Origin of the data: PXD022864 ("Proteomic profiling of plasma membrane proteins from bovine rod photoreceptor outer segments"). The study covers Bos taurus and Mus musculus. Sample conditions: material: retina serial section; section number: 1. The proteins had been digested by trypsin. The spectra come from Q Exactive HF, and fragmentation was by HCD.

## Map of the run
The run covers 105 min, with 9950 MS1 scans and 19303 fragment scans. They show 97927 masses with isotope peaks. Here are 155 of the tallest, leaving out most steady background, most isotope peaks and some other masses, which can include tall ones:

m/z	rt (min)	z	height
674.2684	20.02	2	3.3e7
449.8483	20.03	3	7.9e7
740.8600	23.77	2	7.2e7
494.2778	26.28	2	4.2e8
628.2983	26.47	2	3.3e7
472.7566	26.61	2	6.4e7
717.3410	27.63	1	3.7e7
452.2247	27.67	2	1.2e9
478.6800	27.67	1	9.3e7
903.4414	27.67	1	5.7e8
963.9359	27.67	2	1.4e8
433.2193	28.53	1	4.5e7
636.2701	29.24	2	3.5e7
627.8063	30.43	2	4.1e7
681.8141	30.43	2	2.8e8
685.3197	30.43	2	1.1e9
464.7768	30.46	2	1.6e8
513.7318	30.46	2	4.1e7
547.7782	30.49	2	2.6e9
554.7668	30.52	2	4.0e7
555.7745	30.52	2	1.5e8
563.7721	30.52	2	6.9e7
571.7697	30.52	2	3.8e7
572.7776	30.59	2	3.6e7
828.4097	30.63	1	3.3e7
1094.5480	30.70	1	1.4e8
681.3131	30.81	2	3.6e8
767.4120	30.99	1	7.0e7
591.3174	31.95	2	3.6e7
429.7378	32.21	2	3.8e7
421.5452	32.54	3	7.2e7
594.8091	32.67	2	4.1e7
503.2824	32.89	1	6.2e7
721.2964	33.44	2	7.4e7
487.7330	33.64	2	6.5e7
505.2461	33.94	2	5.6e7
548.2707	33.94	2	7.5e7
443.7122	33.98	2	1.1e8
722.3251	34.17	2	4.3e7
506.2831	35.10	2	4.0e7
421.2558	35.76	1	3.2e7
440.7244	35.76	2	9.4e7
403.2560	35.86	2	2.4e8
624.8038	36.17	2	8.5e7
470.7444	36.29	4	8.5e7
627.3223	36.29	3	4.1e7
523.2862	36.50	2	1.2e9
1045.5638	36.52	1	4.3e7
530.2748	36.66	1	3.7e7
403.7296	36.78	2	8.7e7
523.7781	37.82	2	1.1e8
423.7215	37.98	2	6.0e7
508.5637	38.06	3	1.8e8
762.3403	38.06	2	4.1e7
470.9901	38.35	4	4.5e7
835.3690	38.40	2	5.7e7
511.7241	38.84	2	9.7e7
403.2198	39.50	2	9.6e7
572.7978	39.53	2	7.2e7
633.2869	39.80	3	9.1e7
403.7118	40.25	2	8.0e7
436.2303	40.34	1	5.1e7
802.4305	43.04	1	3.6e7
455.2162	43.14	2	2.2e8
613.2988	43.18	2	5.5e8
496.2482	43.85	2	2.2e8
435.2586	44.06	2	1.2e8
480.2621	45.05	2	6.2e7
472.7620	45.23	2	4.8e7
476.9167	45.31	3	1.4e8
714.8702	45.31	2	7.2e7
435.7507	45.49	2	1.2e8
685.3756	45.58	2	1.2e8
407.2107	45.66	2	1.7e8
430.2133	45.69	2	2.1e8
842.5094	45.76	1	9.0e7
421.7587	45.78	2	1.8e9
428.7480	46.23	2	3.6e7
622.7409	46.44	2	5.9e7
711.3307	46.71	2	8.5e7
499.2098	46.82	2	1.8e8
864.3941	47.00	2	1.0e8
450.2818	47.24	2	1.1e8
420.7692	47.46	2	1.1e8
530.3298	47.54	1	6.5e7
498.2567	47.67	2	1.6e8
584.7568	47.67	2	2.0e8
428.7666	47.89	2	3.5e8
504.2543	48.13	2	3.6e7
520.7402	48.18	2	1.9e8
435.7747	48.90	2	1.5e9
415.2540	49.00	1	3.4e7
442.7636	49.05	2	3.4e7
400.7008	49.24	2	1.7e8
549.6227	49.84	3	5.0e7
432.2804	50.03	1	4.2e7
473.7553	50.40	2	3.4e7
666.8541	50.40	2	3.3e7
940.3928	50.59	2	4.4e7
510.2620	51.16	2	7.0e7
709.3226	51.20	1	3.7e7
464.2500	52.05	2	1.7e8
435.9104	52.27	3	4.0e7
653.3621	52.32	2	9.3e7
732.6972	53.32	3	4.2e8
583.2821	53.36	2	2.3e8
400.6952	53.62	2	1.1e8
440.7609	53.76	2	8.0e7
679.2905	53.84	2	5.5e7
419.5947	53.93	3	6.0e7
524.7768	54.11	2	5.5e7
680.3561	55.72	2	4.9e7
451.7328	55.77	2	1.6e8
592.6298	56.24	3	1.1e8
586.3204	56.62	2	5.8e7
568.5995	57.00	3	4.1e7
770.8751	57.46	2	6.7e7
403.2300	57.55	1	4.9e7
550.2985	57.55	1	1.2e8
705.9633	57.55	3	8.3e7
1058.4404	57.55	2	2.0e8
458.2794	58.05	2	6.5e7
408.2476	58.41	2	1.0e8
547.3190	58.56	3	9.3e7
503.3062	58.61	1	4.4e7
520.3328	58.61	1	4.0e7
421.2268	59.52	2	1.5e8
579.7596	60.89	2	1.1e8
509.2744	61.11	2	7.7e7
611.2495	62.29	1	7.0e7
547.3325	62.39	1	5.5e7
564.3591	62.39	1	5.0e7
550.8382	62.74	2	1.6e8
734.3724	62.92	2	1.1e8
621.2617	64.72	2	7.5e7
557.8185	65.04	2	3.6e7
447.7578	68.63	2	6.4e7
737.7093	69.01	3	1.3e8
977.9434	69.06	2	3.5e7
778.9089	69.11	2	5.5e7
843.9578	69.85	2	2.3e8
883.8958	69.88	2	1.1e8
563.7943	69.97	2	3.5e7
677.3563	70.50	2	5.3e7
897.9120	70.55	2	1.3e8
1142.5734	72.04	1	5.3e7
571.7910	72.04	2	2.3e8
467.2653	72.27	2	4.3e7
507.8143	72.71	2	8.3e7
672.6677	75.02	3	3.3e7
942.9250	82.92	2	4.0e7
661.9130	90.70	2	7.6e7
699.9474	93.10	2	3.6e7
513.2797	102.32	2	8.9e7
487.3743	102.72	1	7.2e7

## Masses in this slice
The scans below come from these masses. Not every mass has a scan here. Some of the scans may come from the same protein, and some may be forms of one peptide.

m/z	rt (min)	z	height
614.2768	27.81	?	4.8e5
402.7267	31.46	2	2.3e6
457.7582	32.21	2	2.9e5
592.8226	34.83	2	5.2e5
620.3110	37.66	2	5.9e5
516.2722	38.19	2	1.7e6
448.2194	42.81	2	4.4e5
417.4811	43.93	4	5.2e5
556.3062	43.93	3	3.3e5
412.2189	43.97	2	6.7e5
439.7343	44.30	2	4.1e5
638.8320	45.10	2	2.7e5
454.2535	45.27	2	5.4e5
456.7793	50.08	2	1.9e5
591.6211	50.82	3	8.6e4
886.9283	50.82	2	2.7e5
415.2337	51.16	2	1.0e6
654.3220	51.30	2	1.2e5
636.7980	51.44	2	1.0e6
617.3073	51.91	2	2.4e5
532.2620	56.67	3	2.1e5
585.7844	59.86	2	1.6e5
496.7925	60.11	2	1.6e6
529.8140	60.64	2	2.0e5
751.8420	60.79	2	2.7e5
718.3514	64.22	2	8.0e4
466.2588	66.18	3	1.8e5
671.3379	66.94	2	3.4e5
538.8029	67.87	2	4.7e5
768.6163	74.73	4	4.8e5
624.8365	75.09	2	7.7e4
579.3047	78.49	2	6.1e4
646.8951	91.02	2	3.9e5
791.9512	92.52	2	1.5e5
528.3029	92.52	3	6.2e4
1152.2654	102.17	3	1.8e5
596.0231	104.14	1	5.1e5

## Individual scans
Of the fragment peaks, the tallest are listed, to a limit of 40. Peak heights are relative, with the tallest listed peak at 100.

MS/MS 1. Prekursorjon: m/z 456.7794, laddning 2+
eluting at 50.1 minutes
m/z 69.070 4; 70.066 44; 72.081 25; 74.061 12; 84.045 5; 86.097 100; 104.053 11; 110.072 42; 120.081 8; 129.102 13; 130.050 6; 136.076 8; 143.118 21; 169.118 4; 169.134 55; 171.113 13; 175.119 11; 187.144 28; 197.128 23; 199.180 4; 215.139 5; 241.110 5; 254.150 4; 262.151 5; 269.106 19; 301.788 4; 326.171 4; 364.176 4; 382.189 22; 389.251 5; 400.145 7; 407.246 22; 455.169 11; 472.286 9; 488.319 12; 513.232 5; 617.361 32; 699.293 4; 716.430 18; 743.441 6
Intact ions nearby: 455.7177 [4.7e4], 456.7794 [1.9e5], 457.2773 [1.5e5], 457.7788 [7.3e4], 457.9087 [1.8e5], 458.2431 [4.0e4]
Match: VPVEVLTR
Est. probability: 0.99
Protein: Cone cGMP-specific 3',5'-cyclic phosphodiesterase subunit alpha' (Pde6c, Q91ZQ1)
Fragment assignments: 86.097 = imm. L/I; 169.134 = a2+; 70.066 = imm. P; 617.361 = y5+; 187.144 = LT-CO internal; 72.081 = imm. V; 197.128 = b2+; 407.246 = y7++; 716.430 = y6+; 74.061 = imm. T; 488.319 = y4+; 175.119 = y1+; 389.251 = y3+; 84.045 = imm. E-H2O; 215.139 = LT internal; 326.171 = PVE internal

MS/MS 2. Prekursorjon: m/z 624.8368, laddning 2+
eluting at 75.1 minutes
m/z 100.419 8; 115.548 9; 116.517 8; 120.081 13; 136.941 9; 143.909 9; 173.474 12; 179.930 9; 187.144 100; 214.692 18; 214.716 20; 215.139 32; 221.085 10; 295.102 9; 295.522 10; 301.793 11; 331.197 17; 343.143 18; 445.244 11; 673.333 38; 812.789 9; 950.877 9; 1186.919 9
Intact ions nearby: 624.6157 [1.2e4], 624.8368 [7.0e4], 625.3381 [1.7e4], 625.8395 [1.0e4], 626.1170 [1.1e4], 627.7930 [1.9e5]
Match: TIFTLPMNPSK
Est. probability: 0.90
Protein: Palmitoyltransferase ZDHHC2 (Zdhhc2, P59267)
Fragment assignments: 187.144 = a2+; 673.333 = y6+; 215.139 = b2+; 343.143 = PMN internal; 331.197 = y3+; 120.081 = imm. F; 445.244 = y4+

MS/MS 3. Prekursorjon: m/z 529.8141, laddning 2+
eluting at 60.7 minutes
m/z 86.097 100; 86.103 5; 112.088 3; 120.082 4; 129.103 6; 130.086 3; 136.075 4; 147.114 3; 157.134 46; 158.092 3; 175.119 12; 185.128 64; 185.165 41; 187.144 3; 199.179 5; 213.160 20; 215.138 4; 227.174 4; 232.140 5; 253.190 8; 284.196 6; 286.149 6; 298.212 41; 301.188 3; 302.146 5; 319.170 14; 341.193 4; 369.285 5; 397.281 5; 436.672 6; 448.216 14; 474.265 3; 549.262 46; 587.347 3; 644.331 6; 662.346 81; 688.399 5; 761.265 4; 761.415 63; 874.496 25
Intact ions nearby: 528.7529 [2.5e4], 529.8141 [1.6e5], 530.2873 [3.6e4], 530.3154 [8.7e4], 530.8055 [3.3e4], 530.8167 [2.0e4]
Match: ALIVLTESGR
Est. probability: 0.99
Protein: a variant or close relative of Pyruvate kinase PKM (Pkm, P52480)
Fragment assignments: 86.097 = imm. L/I; 662.346 = y6+; 185.128 = b2+; 761.415 = y7+; 157.134 = a2+; 549.262 = y5+; 185.165 = IV-CO internal; 298.212 = b3+; 874.496 = y8+; 213.160 = IV internal; 319.170 = y3+; 448.216 = y4+; 175.119 = y1+; 644.331 = y6-H2O+; 397.281 = b4+; 369.285 = a4+; 199.179 = LI-CO internal; 302.146 = y3-NH3+; 232.140 = y2+; 215.138 = LT internal; 227.174 = LI internal; 187.144 = LT-CO internal; 112.088 = imm. R-NH3; 158.092 = y1-NH3+

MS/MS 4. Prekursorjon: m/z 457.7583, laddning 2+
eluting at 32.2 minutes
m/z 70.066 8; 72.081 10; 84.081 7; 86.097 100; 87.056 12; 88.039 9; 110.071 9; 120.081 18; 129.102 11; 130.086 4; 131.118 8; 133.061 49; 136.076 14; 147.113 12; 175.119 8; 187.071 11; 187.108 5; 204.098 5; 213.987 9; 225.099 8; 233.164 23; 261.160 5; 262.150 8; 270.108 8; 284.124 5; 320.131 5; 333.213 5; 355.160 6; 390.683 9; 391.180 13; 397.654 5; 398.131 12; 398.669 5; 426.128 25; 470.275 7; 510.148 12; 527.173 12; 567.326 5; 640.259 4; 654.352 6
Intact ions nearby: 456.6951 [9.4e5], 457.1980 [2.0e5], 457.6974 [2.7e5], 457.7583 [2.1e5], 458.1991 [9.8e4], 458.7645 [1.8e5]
Match: IFSPHSVK
Est. probability: 0.98
Protein: Protein PTHB1 (Bbs9, Q811G0)
Fragment assignments: 86.097 = imm. L/I; 233.164 = a2+; 120.081 = imm. F; 147.113 = y1+; 129.102 = y1-H2O+; 72.081 = imm. V; 110.071 = imm. H; 70.066 = imm. P; 225.099 = HS internal; 470.275 = y4+; 84.081 = imm. K-NH3; 654.352 = y6+; 187.108 = SV internal; 261.160 = b2+; 567.326 = y5+; 333.213 = y3+; 130.086 = y1-NH3+

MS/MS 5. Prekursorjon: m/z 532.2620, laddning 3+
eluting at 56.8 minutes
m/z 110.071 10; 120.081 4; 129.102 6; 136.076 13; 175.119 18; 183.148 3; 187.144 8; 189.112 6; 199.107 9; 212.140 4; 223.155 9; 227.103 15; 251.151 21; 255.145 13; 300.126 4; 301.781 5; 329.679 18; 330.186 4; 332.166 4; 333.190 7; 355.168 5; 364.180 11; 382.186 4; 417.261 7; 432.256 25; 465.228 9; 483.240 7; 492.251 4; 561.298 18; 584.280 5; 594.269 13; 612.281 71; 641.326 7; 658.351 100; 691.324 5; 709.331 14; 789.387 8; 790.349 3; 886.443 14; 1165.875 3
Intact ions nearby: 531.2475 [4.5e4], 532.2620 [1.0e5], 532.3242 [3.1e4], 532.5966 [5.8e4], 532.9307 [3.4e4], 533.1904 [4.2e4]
Match: HLMTEPPMPEVSAR
Est. probability: 0.99
Protein: Protein PTHB1 (Bbs9, Q811G0)
Fragment assignments: 658.351 = y6+; 612.281 = b5+; 432.256 = y4+; 251.151 = b2+; 175.119 = y1+; 561.298 = y5+; 329.679 = y6++; 227.103 = EP internal; 886.443 = y8+; 709.331 = b6+; 594.269 = b5-H2O+; 364.180 = b3-H2O+; 110.071 = imm. H; 223.155 = a2+; 465.228 = b4-H2O+; 199.107 = EP-CO internal; 789.387 = y7+; 333.190 = y3+; 641.326 = y6-NH3+; 483.240 = b4+; 355.168 = b6++; 691.324 = b6-H2O+; 492.251 = y9++; 382.186 = b3+

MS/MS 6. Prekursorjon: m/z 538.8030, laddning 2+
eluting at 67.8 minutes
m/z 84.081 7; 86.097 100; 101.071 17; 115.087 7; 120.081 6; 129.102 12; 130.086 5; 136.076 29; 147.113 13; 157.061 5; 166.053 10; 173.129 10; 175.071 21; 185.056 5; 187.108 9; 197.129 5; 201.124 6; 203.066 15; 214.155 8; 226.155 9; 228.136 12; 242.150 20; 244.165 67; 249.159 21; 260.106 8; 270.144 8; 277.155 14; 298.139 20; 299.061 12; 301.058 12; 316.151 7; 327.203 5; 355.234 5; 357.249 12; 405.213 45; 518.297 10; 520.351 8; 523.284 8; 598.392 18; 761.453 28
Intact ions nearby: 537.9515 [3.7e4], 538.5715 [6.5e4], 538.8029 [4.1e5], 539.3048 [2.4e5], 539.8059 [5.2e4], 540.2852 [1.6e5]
Match: DSIYLQIPK
Est. probability: 0.99
Protein: Ankyrin repeat domain-containing protein 33B (Ankrd33b, Q3U0L2)
Fragment assignments: 86.097 = imm. L/I; 244.165 = y2+; 405.213 = YLQ internal; 136.076 = imm. Y; 761.453 = y6+; 249.159 = IY-CO internal; 175.071 = a2+; 242.150 = LQ internal; 298.139 = b3-H2O+; 598.392 = y5+; 101.071 = imm. Q; 203.066 = b2+; 277.155 = IY internal; 147.113 = y1+; 357.249 = y3+; 129.102 = y1-H2O+; 518.297 = IYLQ internal; 173.129 = SI-CO internal; 226.155 = y2-H2O+; 214.155 = LQ-CO internal; 316.151 = b3+; 84.081 = imm. K-NH3; 201.124 = SI internal; 130.086 = y1-NH3+; 185.056 = b2-H2O+; 355.234 = LQI internal

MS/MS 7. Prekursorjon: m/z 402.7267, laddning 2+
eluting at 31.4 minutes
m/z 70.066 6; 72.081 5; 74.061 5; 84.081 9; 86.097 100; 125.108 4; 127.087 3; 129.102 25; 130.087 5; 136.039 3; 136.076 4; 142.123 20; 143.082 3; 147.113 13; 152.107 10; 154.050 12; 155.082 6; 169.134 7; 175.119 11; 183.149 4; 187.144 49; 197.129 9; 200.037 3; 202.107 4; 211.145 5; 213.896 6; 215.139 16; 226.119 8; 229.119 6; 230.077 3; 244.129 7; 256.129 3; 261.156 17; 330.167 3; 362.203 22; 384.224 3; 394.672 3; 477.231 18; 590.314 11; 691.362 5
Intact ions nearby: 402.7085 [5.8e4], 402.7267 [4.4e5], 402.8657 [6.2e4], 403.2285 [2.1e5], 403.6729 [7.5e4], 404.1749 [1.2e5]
Match: LTIDTNK
Est. probability: 0.99
Protein: Protein PTHB1 (Bbs9, Q811G0)
Fragment assignments: 86.097 = imm. L/I; 187.144 = a2+; 129.102 = y1-H2O+; 362.203 = y3+; 477.231 = y4+; 261.156 = y2+; 215.139 = b2+; 147.113 = y1+; 590.314 = y5+; 84.081 = imm. K-NH3; 197.129 = b2-H2O+; 244.129 = y2-NH3+; 229.119 = ID internal; 130.087 = y1-NH3+; 74.061 = imm. T; 691.362 = y6+; 330.167 = TID internal

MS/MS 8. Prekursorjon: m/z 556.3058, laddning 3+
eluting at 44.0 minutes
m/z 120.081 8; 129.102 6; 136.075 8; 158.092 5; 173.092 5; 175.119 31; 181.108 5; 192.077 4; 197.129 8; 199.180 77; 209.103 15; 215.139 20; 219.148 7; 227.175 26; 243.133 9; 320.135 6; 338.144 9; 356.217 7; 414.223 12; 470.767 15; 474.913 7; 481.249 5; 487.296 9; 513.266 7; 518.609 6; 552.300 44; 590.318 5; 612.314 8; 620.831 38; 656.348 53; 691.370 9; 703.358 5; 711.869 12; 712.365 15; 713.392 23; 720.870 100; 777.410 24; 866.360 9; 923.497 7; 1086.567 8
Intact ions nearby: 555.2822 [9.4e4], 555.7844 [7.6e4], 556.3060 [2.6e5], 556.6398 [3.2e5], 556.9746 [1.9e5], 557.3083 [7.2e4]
Match: LLEAHYARPEIAQR
Est. probability: 0.99
Protein: Retinol-binding protein 3 (Rbp3, P49194)
Fragment assignments: 720.870 = y12++; 199.180 = a2+; 656.348 = y11++; 552.300 = y9++; 620.831 = y10++; 175.119 = y1+; 227.175 = b2+; 777.410 = y13++; 713.392 = y6+; 215.139 = LE-CO internal; 470.767 = y8++; 209.103 = AH internal; 712.365 = y12-H2O++ M+1; 711.869 = y12-H2O++; 487.296 = y4+; 243.133 = LE internal; 338.144 = EAH internal; 1086.567 = y9-NH3+; 612.314 = y10-NH3++; 136.075 = imm. Y; 923.497 = y8-NH3+; 356.217 = b3+; 320.135 = EAH-H2O internal; 518.609 = y13+++; 181.108 = AH-CO internal; 158.092 = y1-NH3+

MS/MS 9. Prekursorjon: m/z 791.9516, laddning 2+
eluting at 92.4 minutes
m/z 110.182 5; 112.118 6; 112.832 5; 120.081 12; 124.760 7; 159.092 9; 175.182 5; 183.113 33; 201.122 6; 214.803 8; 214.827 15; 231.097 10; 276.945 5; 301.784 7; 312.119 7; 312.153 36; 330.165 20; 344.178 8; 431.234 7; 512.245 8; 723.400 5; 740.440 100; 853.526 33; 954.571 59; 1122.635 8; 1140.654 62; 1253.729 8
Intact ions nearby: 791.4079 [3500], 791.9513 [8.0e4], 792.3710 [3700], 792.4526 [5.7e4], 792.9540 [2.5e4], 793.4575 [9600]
Match: VTEIWTLPLVAGQR
Est. probability: 0.99
Protein: Retinol-binding protein 3 (Rbp3, P49194)
Fragment assignments: 740.440 = y7+; 1140.654 = y10+; 954.571 = y9+; 312.153 = b3-H2O+; 183.113 = b2-H2O+; 853.526 = y8+; 330.165 = b3+; 231.097 = TE internal; 159.092 = imm. W; 344.178 = TEI internal; 1253.729 = y11+; 1122.635 = y10-H2O+; 431.234 = y4+; 201.122 = b2+

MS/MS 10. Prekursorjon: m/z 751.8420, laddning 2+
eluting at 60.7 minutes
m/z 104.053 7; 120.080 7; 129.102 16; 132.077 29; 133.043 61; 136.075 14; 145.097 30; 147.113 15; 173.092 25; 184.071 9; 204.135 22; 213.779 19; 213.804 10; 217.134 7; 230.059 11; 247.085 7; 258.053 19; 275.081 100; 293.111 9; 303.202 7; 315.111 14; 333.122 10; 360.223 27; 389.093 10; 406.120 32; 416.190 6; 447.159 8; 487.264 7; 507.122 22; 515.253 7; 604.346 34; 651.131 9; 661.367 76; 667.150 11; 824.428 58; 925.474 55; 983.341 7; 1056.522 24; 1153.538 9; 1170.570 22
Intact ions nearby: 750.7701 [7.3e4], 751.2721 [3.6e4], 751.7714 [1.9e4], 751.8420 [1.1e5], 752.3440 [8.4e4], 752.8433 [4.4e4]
Match: TAC[+57.0215]NMTYGPFGGVK
Est. probability: 0.99
Protein: Protein PTHB1 (Bbs9, Q811G0)
Fragment assignments: 275.081 = C[+57.0215]N internal; 661.367 = y7+; 133.043 = imm. C(cam); 824.428 = y8+; 925.474 = y9+; 604.346 = y6+; 406.120 = C[+57.0215]NM internal; 145.097 = a2+; 360.223 = y4+; 173.092 = b2+; 1056.522 = y10+; 1170.570 = y11+; 129.102 = y1-H2O+; 147.113 = y1+; 136.075 = imm. Y; 315.111 = b3-H2O+; 333.122 = b3+; 1153.538 = y11-NH3+; 247.085 = C[+57.0215]N-CO internal; 303.202 = y3+; 104.053 = imm. M; 120.080 = imm. F

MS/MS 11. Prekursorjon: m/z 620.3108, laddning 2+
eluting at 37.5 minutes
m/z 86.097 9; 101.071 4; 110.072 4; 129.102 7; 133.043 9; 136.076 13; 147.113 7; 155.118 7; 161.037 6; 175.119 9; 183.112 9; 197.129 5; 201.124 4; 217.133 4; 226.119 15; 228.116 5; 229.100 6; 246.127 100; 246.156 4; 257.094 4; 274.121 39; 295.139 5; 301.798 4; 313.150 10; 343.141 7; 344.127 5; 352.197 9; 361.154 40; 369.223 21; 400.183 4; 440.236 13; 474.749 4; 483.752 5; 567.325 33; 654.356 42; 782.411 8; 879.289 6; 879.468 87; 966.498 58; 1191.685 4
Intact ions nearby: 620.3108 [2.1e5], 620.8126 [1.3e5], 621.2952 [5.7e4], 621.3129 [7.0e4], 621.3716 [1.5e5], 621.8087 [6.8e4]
Match: C[+57.0215]LSPQSPTPPR
Est. probability: 0.99
Protein: Ankyrin repeat domain-containing protein 33B (Ankrd33b, Q3U0L2)
Fragment assignments: 246.127 = a2+; 879.468 = y8+; 966.498 = y9+; 654.356 = y6+; 361.154 = b3+; 274.121 = b2+; 567.325 = y5+; 369.223 = y3+; 226.119 = PQ internal; 440.236 = y8++; 313.150 = SPQ internal; 352.197 = y3-NH3+; 133.043 = a1+; 183.112 = LS-H2O internal; 175.119 = y1+; 86.097 = imm. L/I; 782.411 = y7+; 343.141 = b3-H2O+; 295.139 = SPQ-H2O internal; 483.752 = y9++; 201.124 = LS internal; 101.071 = imm. Q; 474.749 = y9-H2O++; 400.183 = SPQS internal

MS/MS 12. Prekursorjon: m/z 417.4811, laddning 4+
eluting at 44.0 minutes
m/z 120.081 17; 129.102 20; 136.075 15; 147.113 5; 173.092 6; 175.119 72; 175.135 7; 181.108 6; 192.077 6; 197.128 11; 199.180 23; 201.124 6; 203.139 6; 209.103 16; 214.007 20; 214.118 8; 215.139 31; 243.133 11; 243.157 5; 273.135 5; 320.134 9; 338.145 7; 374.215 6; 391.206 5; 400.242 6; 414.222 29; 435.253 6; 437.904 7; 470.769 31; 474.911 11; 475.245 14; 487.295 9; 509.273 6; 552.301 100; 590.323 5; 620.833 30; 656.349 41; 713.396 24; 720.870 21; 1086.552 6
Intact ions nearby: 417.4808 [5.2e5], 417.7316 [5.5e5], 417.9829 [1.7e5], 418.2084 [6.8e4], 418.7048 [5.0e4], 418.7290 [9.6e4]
The same neutral mass as scan 8, in a different charge state and at about the same time. Shared peaks include scan 8's y1+, y4+, y6+, y8++, y9++, y10++, y11++ and y12++.
Match: LLEAHYARPEIAQR
Est. probability: 0.99
Protein: Retinol-binding protein 3 (Rbp3, P49194)
Fragment assignments: 552.301 = y9++; 175.119 = y1+; 656.349 = y11++; 470.769 = y8++; 215.139 = LE-CO internal; 620.833 = y10++; 414.222 = y10+++; 713.396 = y6+; 199.180 = a2+; 720.870 = y12++; 209.103 = AH internal; 136.075 = imm. Y; 243.133 = LE internal; 320.134 = EAH-H2O internal; 487.295 = y4+; 437.904 = y11+++; 338.145 = EAH internal; 181.108 = AH-CO internal; 374.215 = y3+; 435.253 = y7++; 391.206 = YAR internal

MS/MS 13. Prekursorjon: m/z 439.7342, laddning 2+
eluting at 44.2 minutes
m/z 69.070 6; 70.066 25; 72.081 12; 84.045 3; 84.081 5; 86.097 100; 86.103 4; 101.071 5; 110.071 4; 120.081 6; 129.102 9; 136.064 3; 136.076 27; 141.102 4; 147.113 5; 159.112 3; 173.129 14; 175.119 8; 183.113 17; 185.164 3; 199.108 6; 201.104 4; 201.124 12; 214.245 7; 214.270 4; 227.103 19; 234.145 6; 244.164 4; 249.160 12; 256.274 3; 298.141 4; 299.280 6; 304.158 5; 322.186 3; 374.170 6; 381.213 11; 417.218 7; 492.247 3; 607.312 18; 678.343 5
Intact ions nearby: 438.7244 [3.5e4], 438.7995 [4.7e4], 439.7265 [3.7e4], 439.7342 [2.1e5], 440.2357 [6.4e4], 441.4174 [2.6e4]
Match: ISAPEFSK
Est. probability: 0.99
Protein: Cone cGMP-specific 3',5'-cyclic phosphodiesterase subunit alpha' (Pde6c, Q91ZQ1)
Fragment assignments: 86.097 = imm. L/I; 70.066 = imm. P; 227.103 = PE internal; 607.312 = y5+; 183.113 = b2-H2O+; 173.129 = a2+; 201.124 = b2+; 381.213 = y3+; 129.102 = y1-H2O+; 199.108 = PE-CO internal; 234.145 = y2+; 374.170 = PEF internal; 120.081 = imm. F; 147.113 = y1+; 84.081 = imm. K-NH3; 678.343 = y6+; 304.158 = y5++; 244.164 = a3+; 298.141 = APE internal; 492.247 = y4-H2O+; 84.045 = imm. E-H2O

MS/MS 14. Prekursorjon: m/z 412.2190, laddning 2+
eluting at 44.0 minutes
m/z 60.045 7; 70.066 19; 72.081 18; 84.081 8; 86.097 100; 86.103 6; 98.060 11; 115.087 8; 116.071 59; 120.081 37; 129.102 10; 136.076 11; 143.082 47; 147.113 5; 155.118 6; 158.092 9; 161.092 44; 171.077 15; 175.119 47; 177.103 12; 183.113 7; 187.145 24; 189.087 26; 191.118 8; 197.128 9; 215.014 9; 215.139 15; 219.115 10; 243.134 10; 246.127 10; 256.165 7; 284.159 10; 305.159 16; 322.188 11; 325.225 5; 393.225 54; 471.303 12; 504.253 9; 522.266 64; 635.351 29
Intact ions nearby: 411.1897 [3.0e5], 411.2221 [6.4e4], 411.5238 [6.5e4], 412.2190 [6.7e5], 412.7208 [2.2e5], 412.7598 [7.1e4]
Match: STLEAFR
Est. probability: 0.99
Protein: Palmitoyltransferase ZDHHC2 (Zdhhc2, P59267)
Fragment assignments: 86.097 = imm. L/I; 522.266 = y4+; 393.225 = y3+; 175.119 = y1+; 161.092 = a2+; 120.081 = imm. F; 635.351 = y5+; 189.087 = b2+; 187.145 = TL-CO internal; 305.159 = y2-NH3+; 215.139 = TL internal; 171.077 = b2-H2O+; 322.188 = y2+; 219.115 = AF internal; 243.134 = LE internal; 284.159 = b3-H2O+; 197.128 = TL-H2O internal; 158.092 = y1-NH3+; 504.253 = y4-H2O+; 191.118 = AF-CO internal; 60.045 = a1+

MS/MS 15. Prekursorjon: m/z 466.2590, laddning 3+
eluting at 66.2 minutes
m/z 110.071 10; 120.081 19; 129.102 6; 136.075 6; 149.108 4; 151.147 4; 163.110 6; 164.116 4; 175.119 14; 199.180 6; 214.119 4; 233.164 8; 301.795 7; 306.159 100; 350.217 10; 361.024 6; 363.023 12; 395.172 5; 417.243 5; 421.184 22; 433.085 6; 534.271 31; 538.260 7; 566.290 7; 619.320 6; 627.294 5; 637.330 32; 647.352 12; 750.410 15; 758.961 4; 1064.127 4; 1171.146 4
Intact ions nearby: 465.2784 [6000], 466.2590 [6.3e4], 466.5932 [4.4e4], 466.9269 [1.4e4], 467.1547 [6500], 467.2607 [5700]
Match: IVHTDALIIDMR
Est. probability: 0.99
Protein: Retinol-binding protein 3 (Rbp3, P49194)
Fragment assignments: 306.159 = y2+; 637.330 = b6+; 534.271 = y4+; 421.184 = y3+; 750.410 = b7+; 175.119 = y1+; 647.352 = y5+; 110.071 = imm. H; 350.217 = b3+; 566.290 = b5+; 619.320 = b6-H2O+

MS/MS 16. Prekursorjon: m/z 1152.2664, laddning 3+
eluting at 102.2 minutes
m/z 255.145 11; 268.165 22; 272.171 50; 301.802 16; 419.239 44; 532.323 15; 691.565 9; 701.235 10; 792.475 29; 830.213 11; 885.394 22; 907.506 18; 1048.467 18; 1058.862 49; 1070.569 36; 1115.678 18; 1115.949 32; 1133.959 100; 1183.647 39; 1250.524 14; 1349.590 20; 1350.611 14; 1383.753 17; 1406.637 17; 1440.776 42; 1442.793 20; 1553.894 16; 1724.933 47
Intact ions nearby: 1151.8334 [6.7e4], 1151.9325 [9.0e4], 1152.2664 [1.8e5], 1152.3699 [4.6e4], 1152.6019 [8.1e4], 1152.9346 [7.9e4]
Match: NFTN[+0.9840]HWVYWVGPVIGAGLGSLLYDFLLFPR picked at isotope +2
Est. probability: 0.55
Alternative assignments: N[+0.9840]FTNHWVYWVGPVIGAGLGSLLYDFLLFPR picked at isotope +2 [0.30]
Protein: Lens fiber major intrinsic protein (MIP, P06624, Bos taurus)
Fragment assignments (best match): 272.171 = y2+; 419.239 = y3+; 1440.776 = y12+; 1183.647 = y9+; 1070.569 = y8+; 792.475 = y6+; 907.506 = y7+; 1383.753 = y11+; 1553.894 = y13+; 532.323 = y4+; 255.145 = y2-NH3+

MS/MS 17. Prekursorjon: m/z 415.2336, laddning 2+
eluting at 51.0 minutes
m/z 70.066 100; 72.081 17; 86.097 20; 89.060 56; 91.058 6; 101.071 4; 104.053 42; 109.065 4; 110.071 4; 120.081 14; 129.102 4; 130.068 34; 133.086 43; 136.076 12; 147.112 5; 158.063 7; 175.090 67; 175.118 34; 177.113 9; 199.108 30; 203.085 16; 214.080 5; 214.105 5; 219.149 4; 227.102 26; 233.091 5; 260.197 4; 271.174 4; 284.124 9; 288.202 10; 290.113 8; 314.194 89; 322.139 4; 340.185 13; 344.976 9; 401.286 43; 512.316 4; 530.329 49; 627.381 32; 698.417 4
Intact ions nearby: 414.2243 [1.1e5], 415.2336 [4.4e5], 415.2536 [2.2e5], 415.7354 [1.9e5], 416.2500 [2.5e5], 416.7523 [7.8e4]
Match: MAPELLR
Est. probability: 0.75
Fragment assignments: 70.066 = imm. P; 314.194 = y5++; 175.090 = a2+; 530.329 = y4+; 401.286 = y3+; 104.053 = imm. M; 175.118 = y1+; 627.381 = y5+; 199.108 = PE-CO internal; 227.102 = PE internal; 86.097 = imm. L/I; 203.085 = b2+; 340.185 = PEL internal; 288.202 = y2+; 512.316 = y4-H2O+; 698.417 = y6+; 271.174 = y2-NH3+

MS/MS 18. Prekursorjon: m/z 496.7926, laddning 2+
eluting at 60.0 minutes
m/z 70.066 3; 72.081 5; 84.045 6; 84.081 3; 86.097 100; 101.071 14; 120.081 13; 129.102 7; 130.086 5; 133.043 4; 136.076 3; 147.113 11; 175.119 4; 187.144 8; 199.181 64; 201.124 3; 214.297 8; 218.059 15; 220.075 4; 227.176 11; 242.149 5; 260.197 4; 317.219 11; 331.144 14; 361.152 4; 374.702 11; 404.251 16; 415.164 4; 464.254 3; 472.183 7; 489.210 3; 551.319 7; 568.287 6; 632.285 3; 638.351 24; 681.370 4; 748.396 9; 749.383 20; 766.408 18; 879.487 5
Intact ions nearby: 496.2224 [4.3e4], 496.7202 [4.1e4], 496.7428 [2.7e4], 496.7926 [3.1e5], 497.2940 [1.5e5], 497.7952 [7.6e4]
Match: LLQSFSGLK
Est. probability: 0.99
Protein: Protein PTHB1 (Bbs9, Q811G0)
Fragment assignments: 86.097 = imm. L/I; 199.181 = a2+; 638.351 = y6+; 749.383 = y7-NH3+; 766.408 = y7+; 404.251 = y4+; 101.071 = imm. Q; 120.081 = imm. F; 147.113 = y1+; 374.702 = y7-H2O++; 227.176 = b2+; 317.219 = y3+; 748.396 = y7-H2O+; 551.319 = y5+; 129.102 = y1-H2O+; 84.045 = imm. Q-NH3; 130.086 = y1-NH3+; 242.149 = LQ internal; 879.487 = y8+; 260.197 = y2+; 84.081 = imm. K-NH3

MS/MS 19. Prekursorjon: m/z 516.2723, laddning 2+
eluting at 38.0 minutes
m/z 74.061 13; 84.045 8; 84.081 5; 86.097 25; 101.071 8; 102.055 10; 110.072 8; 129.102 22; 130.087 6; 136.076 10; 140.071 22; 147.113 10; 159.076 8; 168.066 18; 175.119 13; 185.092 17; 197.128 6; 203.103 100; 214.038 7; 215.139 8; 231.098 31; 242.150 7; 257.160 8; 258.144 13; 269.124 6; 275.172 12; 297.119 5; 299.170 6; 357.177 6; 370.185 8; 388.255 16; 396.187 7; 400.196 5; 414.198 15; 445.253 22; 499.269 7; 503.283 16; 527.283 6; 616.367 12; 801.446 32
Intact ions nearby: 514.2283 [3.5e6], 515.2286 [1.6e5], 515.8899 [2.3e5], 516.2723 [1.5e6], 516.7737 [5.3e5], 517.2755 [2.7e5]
Match: TEGGALDLQK
Est. probability: 0.99
Protein: Retinol-binding protein 3 (Rbp3, P49194)
Fragment assignments: 203.103 = a2+; 801.446 = y8+; 231.098 = b2+; 86.097 = imm. L/I; 129.102 = y1-H2O+; 388.255 = y3+; 503.283 = y4+; 258.144 = y2-NH3+; 74.061 = a1+; 275.172 = y2+; 616.367 = y5+; 147.113 = y1+; 102.055 = imm. E; 84.045 = imm. E-H2O; 257.160 = y2-H2O+; 101.071 = imm. Q; 242.150 = LQ internal; 130.087 = y1-NH3+; 299.170 = GGAL internal; 357.177 = DLQ internal; 84.081 = imm. K-NH3

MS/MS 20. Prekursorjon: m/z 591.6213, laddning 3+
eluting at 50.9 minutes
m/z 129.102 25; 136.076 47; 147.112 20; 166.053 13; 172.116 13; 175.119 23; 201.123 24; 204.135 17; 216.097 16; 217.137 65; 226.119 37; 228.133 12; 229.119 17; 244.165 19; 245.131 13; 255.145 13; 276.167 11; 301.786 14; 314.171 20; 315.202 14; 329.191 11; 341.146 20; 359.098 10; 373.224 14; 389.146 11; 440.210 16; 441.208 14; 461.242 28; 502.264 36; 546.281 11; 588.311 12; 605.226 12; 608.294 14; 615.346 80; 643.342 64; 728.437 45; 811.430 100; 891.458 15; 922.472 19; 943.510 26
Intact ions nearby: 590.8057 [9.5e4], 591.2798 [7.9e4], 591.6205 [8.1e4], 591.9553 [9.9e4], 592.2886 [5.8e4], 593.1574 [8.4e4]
Match: VEC[+57.0215]SEPQSQILETPR
Est. probability: 0.99
Protein: Ankyrin repeat domain-containing protein 33B (Ankrd33b, Q3U0L2)
Fragment assignments: 615.346 = y5+; 728.437 = y6+; 502.264 = y4+; 943.510 = y8+; 201.123 = a2+; 175.119 = y1+; 229.119 = b2+; 441.208 = PQSQ internal; 373.224 = y3+; 255.145 = y2-NH3+; 605.226 = b5+; 389.146 = b3+

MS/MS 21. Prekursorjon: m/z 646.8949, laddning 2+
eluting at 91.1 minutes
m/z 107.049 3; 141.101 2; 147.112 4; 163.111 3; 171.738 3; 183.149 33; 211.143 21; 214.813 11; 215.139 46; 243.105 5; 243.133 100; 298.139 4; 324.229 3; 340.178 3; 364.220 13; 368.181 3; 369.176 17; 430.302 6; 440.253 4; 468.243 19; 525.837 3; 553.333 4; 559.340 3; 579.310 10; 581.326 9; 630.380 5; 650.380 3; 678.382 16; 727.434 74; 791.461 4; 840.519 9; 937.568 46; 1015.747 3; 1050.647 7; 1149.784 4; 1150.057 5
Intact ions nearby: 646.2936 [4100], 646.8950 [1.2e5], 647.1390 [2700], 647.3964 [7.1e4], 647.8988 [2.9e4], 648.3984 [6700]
Match: LELPLPAEAVLK
Est. probability: 0.99
Protein: Ankyrin repeat domain-containing protein 33B (Ankrd33b, Q3U0L2)
Fragment assignments: 243.133 = b2+; 727.434 = y7+; 937.568 = y9+; 215.139 = a2+; 183.149 = LP-CO internal; 211.143 = LP internal; 468.243 = PAEAV internal; 369.176 = PAEA internal; 364.220 = y7++; 579.310 = PLPAEA internal; 840.519 = y8+; 581.326 = PAEAVL internal; 1050.647 = y10+; 430.302 = y4+; 630.380 = y6+; 147.112 = y1+; 298.139 = PAE internal; 559.340 = y5+; 324.229 = LPL internal

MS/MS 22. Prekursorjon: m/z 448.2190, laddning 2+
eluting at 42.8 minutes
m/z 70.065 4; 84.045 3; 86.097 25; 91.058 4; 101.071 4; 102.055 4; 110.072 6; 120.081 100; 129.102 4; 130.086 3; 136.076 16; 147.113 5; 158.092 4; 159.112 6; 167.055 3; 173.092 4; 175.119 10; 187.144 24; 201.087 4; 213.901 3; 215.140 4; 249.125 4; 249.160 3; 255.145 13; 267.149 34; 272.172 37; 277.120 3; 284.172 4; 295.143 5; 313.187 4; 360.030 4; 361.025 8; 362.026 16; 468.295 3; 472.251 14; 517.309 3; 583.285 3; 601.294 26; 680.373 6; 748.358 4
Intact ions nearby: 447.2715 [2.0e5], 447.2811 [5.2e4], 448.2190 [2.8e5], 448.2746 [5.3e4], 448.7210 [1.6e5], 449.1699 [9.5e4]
Match: FFEAEPR
Est. probability: 0.99
Protein: Retinol-binding protein 3 (Rbp3, P49194)
Fragment assignments: 120.081 = imm. F; 272.172 = y2+; 267.149 = a2+; 601.294 = y5+; 472.251 = y4+; 255.145 = y2-NH3+; 175.119 = y1+; 295.143 = b2+; 201.087 = EA internal; 748.358 = y6+; 70.065 = imm. P; 102.055 = imm. E; 158.092 = y1-NH3+; 249.125 = FE-CO internal; 173.092 = EA-CO internal; 583.285 = y5-H2O+; 84.045 = imm. E-H2O; 277.120 = FE internal

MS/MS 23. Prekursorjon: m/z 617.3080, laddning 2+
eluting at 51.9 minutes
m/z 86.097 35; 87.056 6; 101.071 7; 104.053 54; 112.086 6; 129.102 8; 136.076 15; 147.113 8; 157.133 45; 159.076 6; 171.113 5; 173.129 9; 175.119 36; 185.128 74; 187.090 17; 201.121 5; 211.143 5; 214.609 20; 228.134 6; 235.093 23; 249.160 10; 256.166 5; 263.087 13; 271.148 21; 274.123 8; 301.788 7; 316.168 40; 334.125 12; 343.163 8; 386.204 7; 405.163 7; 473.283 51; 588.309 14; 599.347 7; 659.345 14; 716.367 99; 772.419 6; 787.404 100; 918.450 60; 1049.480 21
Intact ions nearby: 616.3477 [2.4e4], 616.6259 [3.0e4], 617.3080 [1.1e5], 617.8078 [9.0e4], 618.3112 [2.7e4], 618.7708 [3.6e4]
Match: ALMMAGADVQAR
Est. probability: 0.99
Protein: Ankyrin repeat domain-containing protein 33B (Ankrd33b, Q3U0L2)
Fragment assignments: 787.404 = y8+; 716.367 = y7+; 185.128 = b2+; 918.450 = y9+; 104.053 = imm. M; 473.283 = y4+; 157.133 = a2+; 316.168 = b3+; 175.119 = y1+; 86.097 = imm. L/I; 235.093 = MM-CO internal; 1049.480 = y10+; 588.309 = y5+; 659.345 = y6+; 263.087 = MM internal; 334.125 = MMA internal; 343.163 = DVQ internal; 101.071 = imm. Q; 228.134 = VQ internal; 112.086 = imm. R-NH3

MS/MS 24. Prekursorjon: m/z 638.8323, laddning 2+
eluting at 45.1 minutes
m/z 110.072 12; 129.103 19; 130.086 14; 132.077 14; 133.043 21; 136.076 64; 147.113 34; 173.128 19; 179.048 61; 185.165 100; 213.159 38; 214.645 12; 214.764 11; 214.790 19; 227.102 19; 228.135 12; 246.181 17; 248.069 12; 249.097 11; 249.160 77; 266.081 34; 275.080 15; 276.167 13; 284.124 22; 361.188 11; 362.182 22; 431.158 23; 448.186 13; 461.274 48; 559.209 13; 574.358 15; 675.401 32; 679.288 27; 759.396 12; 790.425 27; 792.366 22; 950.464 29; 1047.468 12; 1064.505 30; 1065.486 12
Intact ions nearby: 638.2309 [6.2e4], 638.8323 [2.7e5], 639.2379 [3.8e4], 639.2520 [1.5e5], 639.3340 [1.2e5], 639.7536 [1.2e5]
Match: VLNC[+57.0215]DTISQVK
Est. probability: 0.99
Protein: Plexin-B2 (Plxnb2, B2RXS4)
Fragment assignments: 185.165 = a2+; 461.274 = y4+; 213.159 = b2+; 147.113 = y1+; 675.401 = y6+; 1064.505 = y9+; 950.464 = y8+; 790.425 = y7+; 133.043 = imm. C(cam); 129.103 = y1-H2O+; 246.181 = y2+; 574.358 = y5+; 130.086 = y1-NH3+; 1047.468 = y9-NH3+

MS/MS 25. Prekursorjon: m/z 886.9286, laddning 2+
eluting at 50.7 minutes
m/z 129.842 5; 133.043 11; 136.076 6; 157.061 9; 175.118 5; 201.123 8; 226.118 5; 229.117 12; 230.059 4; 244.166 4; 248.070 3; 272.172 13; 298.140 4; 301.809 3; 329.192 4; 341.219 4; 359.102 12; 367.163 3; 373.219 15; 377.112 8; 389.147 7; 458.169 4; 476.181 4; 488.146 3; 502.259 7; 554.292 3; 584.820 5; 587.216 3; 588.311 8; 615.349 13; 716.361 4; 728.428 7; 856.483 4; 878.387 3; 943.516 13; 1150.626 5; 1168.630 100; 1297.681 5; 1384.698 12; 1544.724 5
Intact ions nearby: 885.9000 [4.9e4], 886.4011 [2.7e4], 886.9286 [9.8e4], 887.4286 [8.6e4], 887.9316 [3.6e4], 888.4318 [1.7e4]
The same neutral mass as scan 20, in a different charge state and at about the same time. Shared peaks include that scan's b2+, b3+, y1+, y3+, y4+, y5+, y6+ and y8+.
Match: VEC[+57.0215]SEPQSQILETPR
Est. probability: 0.99
Protein: Ankyrin repeat domain-containing protein 33B (Ankrd33b, Q3U0L2)
Fragment assignments: 1168.630 = y10+; 373.219 = y3+; 615.349 = y5+; 943.516 = y8+; 272.172 = y2+; 229.117 = b2+; 1384.698 = y12+; 359.102 = EC[+57.0215]S-H2O internal; 133.043 = imm. C(cam); 377.112 = EC[+57.0215]S internal; 201.123 = a2+; 728.428 = y6+; 389.147 = b3+; 502.259 = y4+; 1297.681 = y11+; 226.118 = PQ internal; 1150.626 = y10-H2O+; 584.820 = y10++; 1544.724 = y13+; 175.118 = y1+; 230.059 = C[+57.0215]S-H2O internal; 458.169 = b4-H2O+; 856.483 = y7+; 476.181 = b4+; 587.216 = b5-H2O+; 248.070 = C[+57.0215]S internal; 554.292 = PQSQI internal

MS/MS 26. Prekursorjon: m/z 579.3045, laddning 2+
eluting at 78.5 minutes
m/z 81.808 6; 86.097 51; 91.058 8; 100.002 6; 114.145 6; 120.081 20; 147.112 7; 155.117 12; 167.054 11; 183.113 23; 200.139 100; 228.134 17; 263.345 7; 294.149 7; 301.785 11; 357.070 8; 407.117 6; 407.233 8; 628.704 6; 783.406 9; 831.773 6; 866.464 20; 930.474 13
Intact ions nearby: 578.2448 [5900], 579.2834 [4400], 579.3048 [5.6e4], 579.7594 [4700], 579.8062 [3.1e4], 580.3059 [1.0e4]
Match: NIFGFTALM[+15.9949]K
Est. probability: 0.99
Protein: Ankyrin repeat domain-containing protein 33B (Ankrd33b, Q3U0L2)
Fragment assignments: 200.139 = a2+; 86.097 = imm. L/I; 120.081 = imm. F; 228.134 = b2+; 930.474 = y8+; 783.406 = y7+; 407.233 = y3+; 294.149 = y2+; 147.112 = y1+

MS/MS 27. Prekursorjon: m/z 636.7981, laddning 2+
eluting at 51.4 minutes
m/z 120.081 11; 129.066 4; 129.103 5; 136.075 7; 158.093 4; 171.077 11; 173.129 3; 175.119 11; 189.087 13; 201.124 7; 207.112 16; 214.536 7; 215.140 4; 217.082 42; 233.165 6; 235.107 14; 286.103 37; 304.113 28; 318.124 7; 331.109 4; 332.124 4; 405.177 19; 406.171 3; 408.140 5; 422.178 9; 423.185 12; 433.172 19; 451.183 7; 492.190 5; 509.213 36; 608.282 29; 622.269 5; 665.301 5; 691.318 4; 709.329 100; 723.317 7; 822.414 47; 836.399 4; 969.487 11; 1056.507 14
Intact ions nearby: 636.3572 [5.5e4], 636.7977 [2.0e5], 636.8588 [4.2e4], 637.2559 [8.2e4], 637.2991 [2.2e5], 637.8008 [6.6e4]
Match: TDSFITVSSC[+57.0215]R
Est. probability: 0.99
Protein: Protein PTHB1 (Bbs9, Q811G0)
Fragment assignments: 709.329 = y6+; 822.414 = y7+; 217.082 = b2+; 286.103 = b3-H2O+; 509.213 = y4+; 608.282 = y5+; 304.113 = b3+; 433.172 = b4-H2O+; 207.112 = SF-CO internal; 235.107 = SF internal; 1056.507 = y9+; 189.087 = a2+; 423.185 = a4+; 120.081 = imm. F; 175.119 = y1+; 969.487 = y8+; 422.178 = y3+; 201.124 = TV internal; 318.124 = y2-NH3+; 451.183 = b4+; 492.190 = y4-NH3+; 691.318 = y6-H2O+; 215.140 = IT internal; 158.093 = y1-NH3+; 173.129 = TV-CO internal

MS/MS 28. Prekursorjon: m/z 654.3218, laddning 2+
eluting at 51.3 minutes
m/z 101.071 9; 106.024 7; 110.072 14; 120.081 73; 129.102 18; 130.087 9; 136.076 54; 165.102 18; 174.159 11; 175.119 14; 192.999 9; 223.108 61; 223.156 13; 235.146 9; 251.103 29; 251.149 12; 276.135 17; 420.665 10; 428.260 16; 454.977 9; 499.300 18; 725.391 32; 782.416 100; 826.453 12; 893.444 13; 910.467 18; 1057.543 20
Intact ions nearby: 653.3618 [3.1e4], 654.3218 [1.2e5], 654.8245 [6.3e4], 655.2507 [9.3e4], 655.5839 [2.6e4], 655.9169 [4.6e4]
Match: SYFQGPEAGPVR
Est. probability: 0.99
Protein: Retinol-binding protein 3 (Rbp3, P49194)
Fragment assignments: 782.416 = y8+; 120.081 = imm. F; 223.108 = a2+; 136.076 = imm. Y; 725.391 = y7+; 251.103 = b2+; 1057.543 = y10+; 910.467 = y9+; 499.300 = y5+; 276.135 = FQ internal; 428.260 = y4+; 175.119 = y1+; 893.444 = y9-NH3+; 101.071 = imm. Q

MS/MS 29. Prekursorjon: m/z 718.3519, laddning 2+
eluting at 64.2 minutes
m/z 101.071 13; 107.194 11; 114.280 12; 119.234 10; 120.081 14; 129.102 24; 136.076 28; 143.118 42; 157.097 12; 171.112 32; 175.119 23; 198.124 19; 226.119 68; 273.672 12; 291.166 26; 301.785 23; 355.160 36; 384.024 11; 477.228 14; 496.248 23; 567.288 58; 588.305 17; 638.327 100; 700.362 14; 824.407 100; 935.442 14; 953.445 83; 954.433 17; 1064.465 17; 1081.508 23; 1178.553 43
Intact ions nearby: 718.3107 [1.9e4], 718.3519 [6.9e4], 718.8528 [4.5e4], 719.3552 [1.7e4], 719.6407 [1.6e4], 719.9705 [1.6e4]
Match: GLSPQEWAAYTGR
Est. probability: 0.99
Protein: Ankyrin repeat domain-containing protein 33B (Ankrd33b, Q3U0L2)
Fragment assignments: 638.327 = y6+; 824.407 = y7+; 953.445 = y8+; 226.119 = PQ internal; 567.288 = y5+; 1178.553 = y10+; 143.118 = a2+; 355.160 = PQE internal; 171.112 = b2+; 136.076 = imm. Y; 1081.508 = y9+; 496.248 = y4+; 175.119 = y1+; 198.124 = PQ-CO internal; 1064.465 = y9-NH3+; 477.228 = y8++; 935.442 = y8-H2O+; 101.071 = imm. Q

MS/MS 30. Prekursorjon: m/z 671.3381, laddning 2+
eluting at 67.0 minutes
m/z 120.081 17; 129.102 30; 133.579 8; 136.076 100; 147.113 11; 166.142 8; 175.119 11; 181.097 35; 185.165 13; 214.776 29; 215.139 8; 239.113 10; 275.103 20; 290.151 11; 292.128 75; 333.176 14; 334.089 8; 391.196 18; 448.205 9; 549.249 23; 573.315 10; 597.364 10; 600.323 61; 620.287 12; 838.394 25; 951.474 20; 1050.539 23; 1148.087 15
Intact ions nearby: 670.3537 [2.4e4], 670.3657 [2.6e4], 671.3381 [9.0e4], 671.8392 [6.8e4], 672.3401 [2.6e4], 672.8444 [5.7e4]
Match: YQVLAFATDADK
Est. probability: 0.99
Protein: Protein PTHB1 (Bbs9, Q811G0)
Fragment assignments: 136.076 = imm. Y; 292.128 = b2+; 129.102 = y1-H2O+; 838.394 = y8+; 1050.539 = y10+; 549.249 = y5+; 951.474 = y9+; 275.103 = b2-NH3+; 391.196 = b3+; 120.081 = imm. F; 333.176 = y3+; 620.287 = y6+; 147.113 = y1+; 290.151 = AFA internal; 448.205 = y4+

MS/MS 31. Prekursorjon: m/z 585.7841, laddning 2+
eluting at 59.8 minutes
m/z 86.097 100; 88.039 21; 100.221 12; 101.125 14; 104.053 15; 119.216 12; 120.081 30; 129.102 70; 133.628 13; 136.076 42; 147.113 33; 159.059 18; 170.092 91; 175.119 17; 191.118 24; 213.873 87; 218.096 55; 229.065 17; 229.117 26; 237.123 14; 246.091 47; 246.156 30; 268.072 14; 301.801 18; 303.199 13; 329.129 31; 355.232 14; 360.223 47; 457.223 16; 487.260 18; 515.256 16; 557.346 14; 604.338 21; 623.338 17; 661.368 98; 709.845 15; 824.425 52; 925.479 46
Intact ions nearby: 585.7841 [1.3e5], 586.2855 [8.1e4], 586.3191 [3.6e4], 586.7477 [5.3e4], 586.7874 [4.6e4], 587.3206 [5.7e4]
Relative to scan 10, the neutral mass is about 332.12 Da lighter. The peaks in common include that scan's y1+, y3+, y4+, y6+, y7+, y8+ and y9+.
Match: NMTYGPFGGVK
Est. probability: 0.99
Protein: Protein PTHB1 (Bbs9, Q811G0)
Fragment assignments: 661.368 = y7+; 129.102 = y1-H2O+; 218.096 = a2+; 824.425 = y8+; 360.223 = y4+; 246.091 = b2+; 925.479 = y9+; 136.076 = imm. Y; 147.113 = y1+; 329.129 = b3-H2O+; 120.081 = imm. F; 604.338 = y6+; 229.065 = b2-NH3+; 104.053 = imm. M; 303.199 = y3+

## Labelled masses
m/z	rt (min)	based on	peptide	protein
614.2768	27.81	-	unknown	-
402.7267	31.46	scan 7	LTIDTNK	Bbs9
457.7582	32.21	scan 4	IFSPHSVK	Bbs9
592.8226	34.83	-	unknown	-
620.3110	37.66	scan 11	C[+57.0215]LSPQSPTPPR	Ankrd33b
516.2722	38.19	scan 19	TEGGALDLQK	Rbp3
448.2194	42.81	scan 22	FFEAEPR	Rbp3
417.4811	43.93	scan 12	LLEAHYARPEIAQR	Rbp3
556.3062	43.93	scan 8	LLEAHYARPEIAQR	Rbp3
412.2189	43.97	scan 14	STLEAFR	Zdhhc2
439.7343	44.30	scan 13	ISAPEFSK	Pde6c
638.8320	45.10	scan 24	VLNC[+57.0215]DTISQVK	Plxnb2
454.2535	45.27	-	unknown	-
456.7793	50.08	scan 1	VPVEVLTR	Pde6c
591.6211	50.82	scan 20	VEC[+57.0215]SEPQSQILETPR	Ankrd33b
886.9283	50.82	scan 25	VEC[+57.0215]SEPQSQILETPR	Ankrd33b
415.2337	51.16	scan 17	MAPELLR (uncertain)	-
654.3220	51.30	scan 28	SYFQGPEAGPVR	Rbp3
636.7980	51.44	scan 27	TDSFITVSSC[+57.0215]R	Bbs9
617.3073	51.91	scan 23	ALMMAGADVQAR	Ankrd33b
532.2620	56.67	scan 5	HLMTEPPMPEVSAR	Bbs9
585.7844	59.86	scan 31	NMTYGPFGGVK	Bbs9
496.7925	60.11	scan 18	LLQSFSGLK	Bbs9
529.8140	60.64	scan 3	ALIVLTESGR	a variant or close relative of Pkm
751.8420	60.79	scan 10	TAC[+57.0215]NMTYGPFGGVK	Bbs9
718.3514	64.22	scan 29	GLSPQEWAAYTGR	Ankrd33b
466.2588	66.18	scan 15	IVHTDALIIDMR	Rbp3
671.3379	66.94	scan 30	YQVLAFATDADK	Bbs9
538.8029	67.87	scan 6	DSIYLQIPK	Ankrd33b
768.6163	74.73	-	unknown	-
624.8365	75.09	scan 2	TIFTLPMNPSK	Zdhhc2
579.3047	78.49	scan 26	NIFGFTALM[+15.9949]K	Ankrd33b
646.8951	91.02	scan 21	LELPLPAEAVLK	Ankrd33b
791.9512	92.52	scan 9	VTEIWTLPLVAGQR	Rbp3
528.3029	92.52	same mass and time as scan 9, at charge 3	VTEIWTLPLVAGQR	Rbp3
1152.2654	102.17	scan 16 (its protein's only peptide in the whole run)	NFTN[+0.9840]HWVYWVGPVIGAGLGSLLYDFLLFPR picked at isotope +2 (uncertain)	MIP (rests on one peptide)
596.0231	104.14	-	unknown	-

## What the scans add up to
- Scans 1 and 13: 2 peptides of Cone cGMP-specific 3',5'-cyclic phosphodiesterase subunit alpha' (Pde6c, Q91ZQ1). These scans cover residues 200-207 and 540-547 of its 861 residues.
- Scans 2 and 14: 2 peptides of Palmitoyltransferase ZDHHC2 (Zdhhc2, P59267). These scans cover residues 72-82 and 240-246 of its 366 residues.
- Scans 4, 5, 7, 10, 18, 27, 30 and 31: 8 peptides of Protein PTHB1 (Bbs9, Q811G0). These scans cover residues 51-58, 134-147, 190-200, 207-218, 547-553, 719-727 and 867-880 of its 885 residues.
- Scans 6, 11, 20, 21, 23, 25, 26 and 29: 7 peptides of Ankyrin repeat domain-containing protein 33B (Ankrd33b, Q3U0L2). These scans cover residues 16-26, 183-192, 204-215, 220-232, 257-268, 359-373 and 441-449 of its 486 residues.
- Scans 8, 9, 12, 15, 19, 22 and 28: 6 peptides of Retinol-binding protein 3 (Rbp3, P49194). These scans cover residues 259-268, 492-503, 644-657, 798-804, 818-831 and 1069-1080 of its 1234 residues.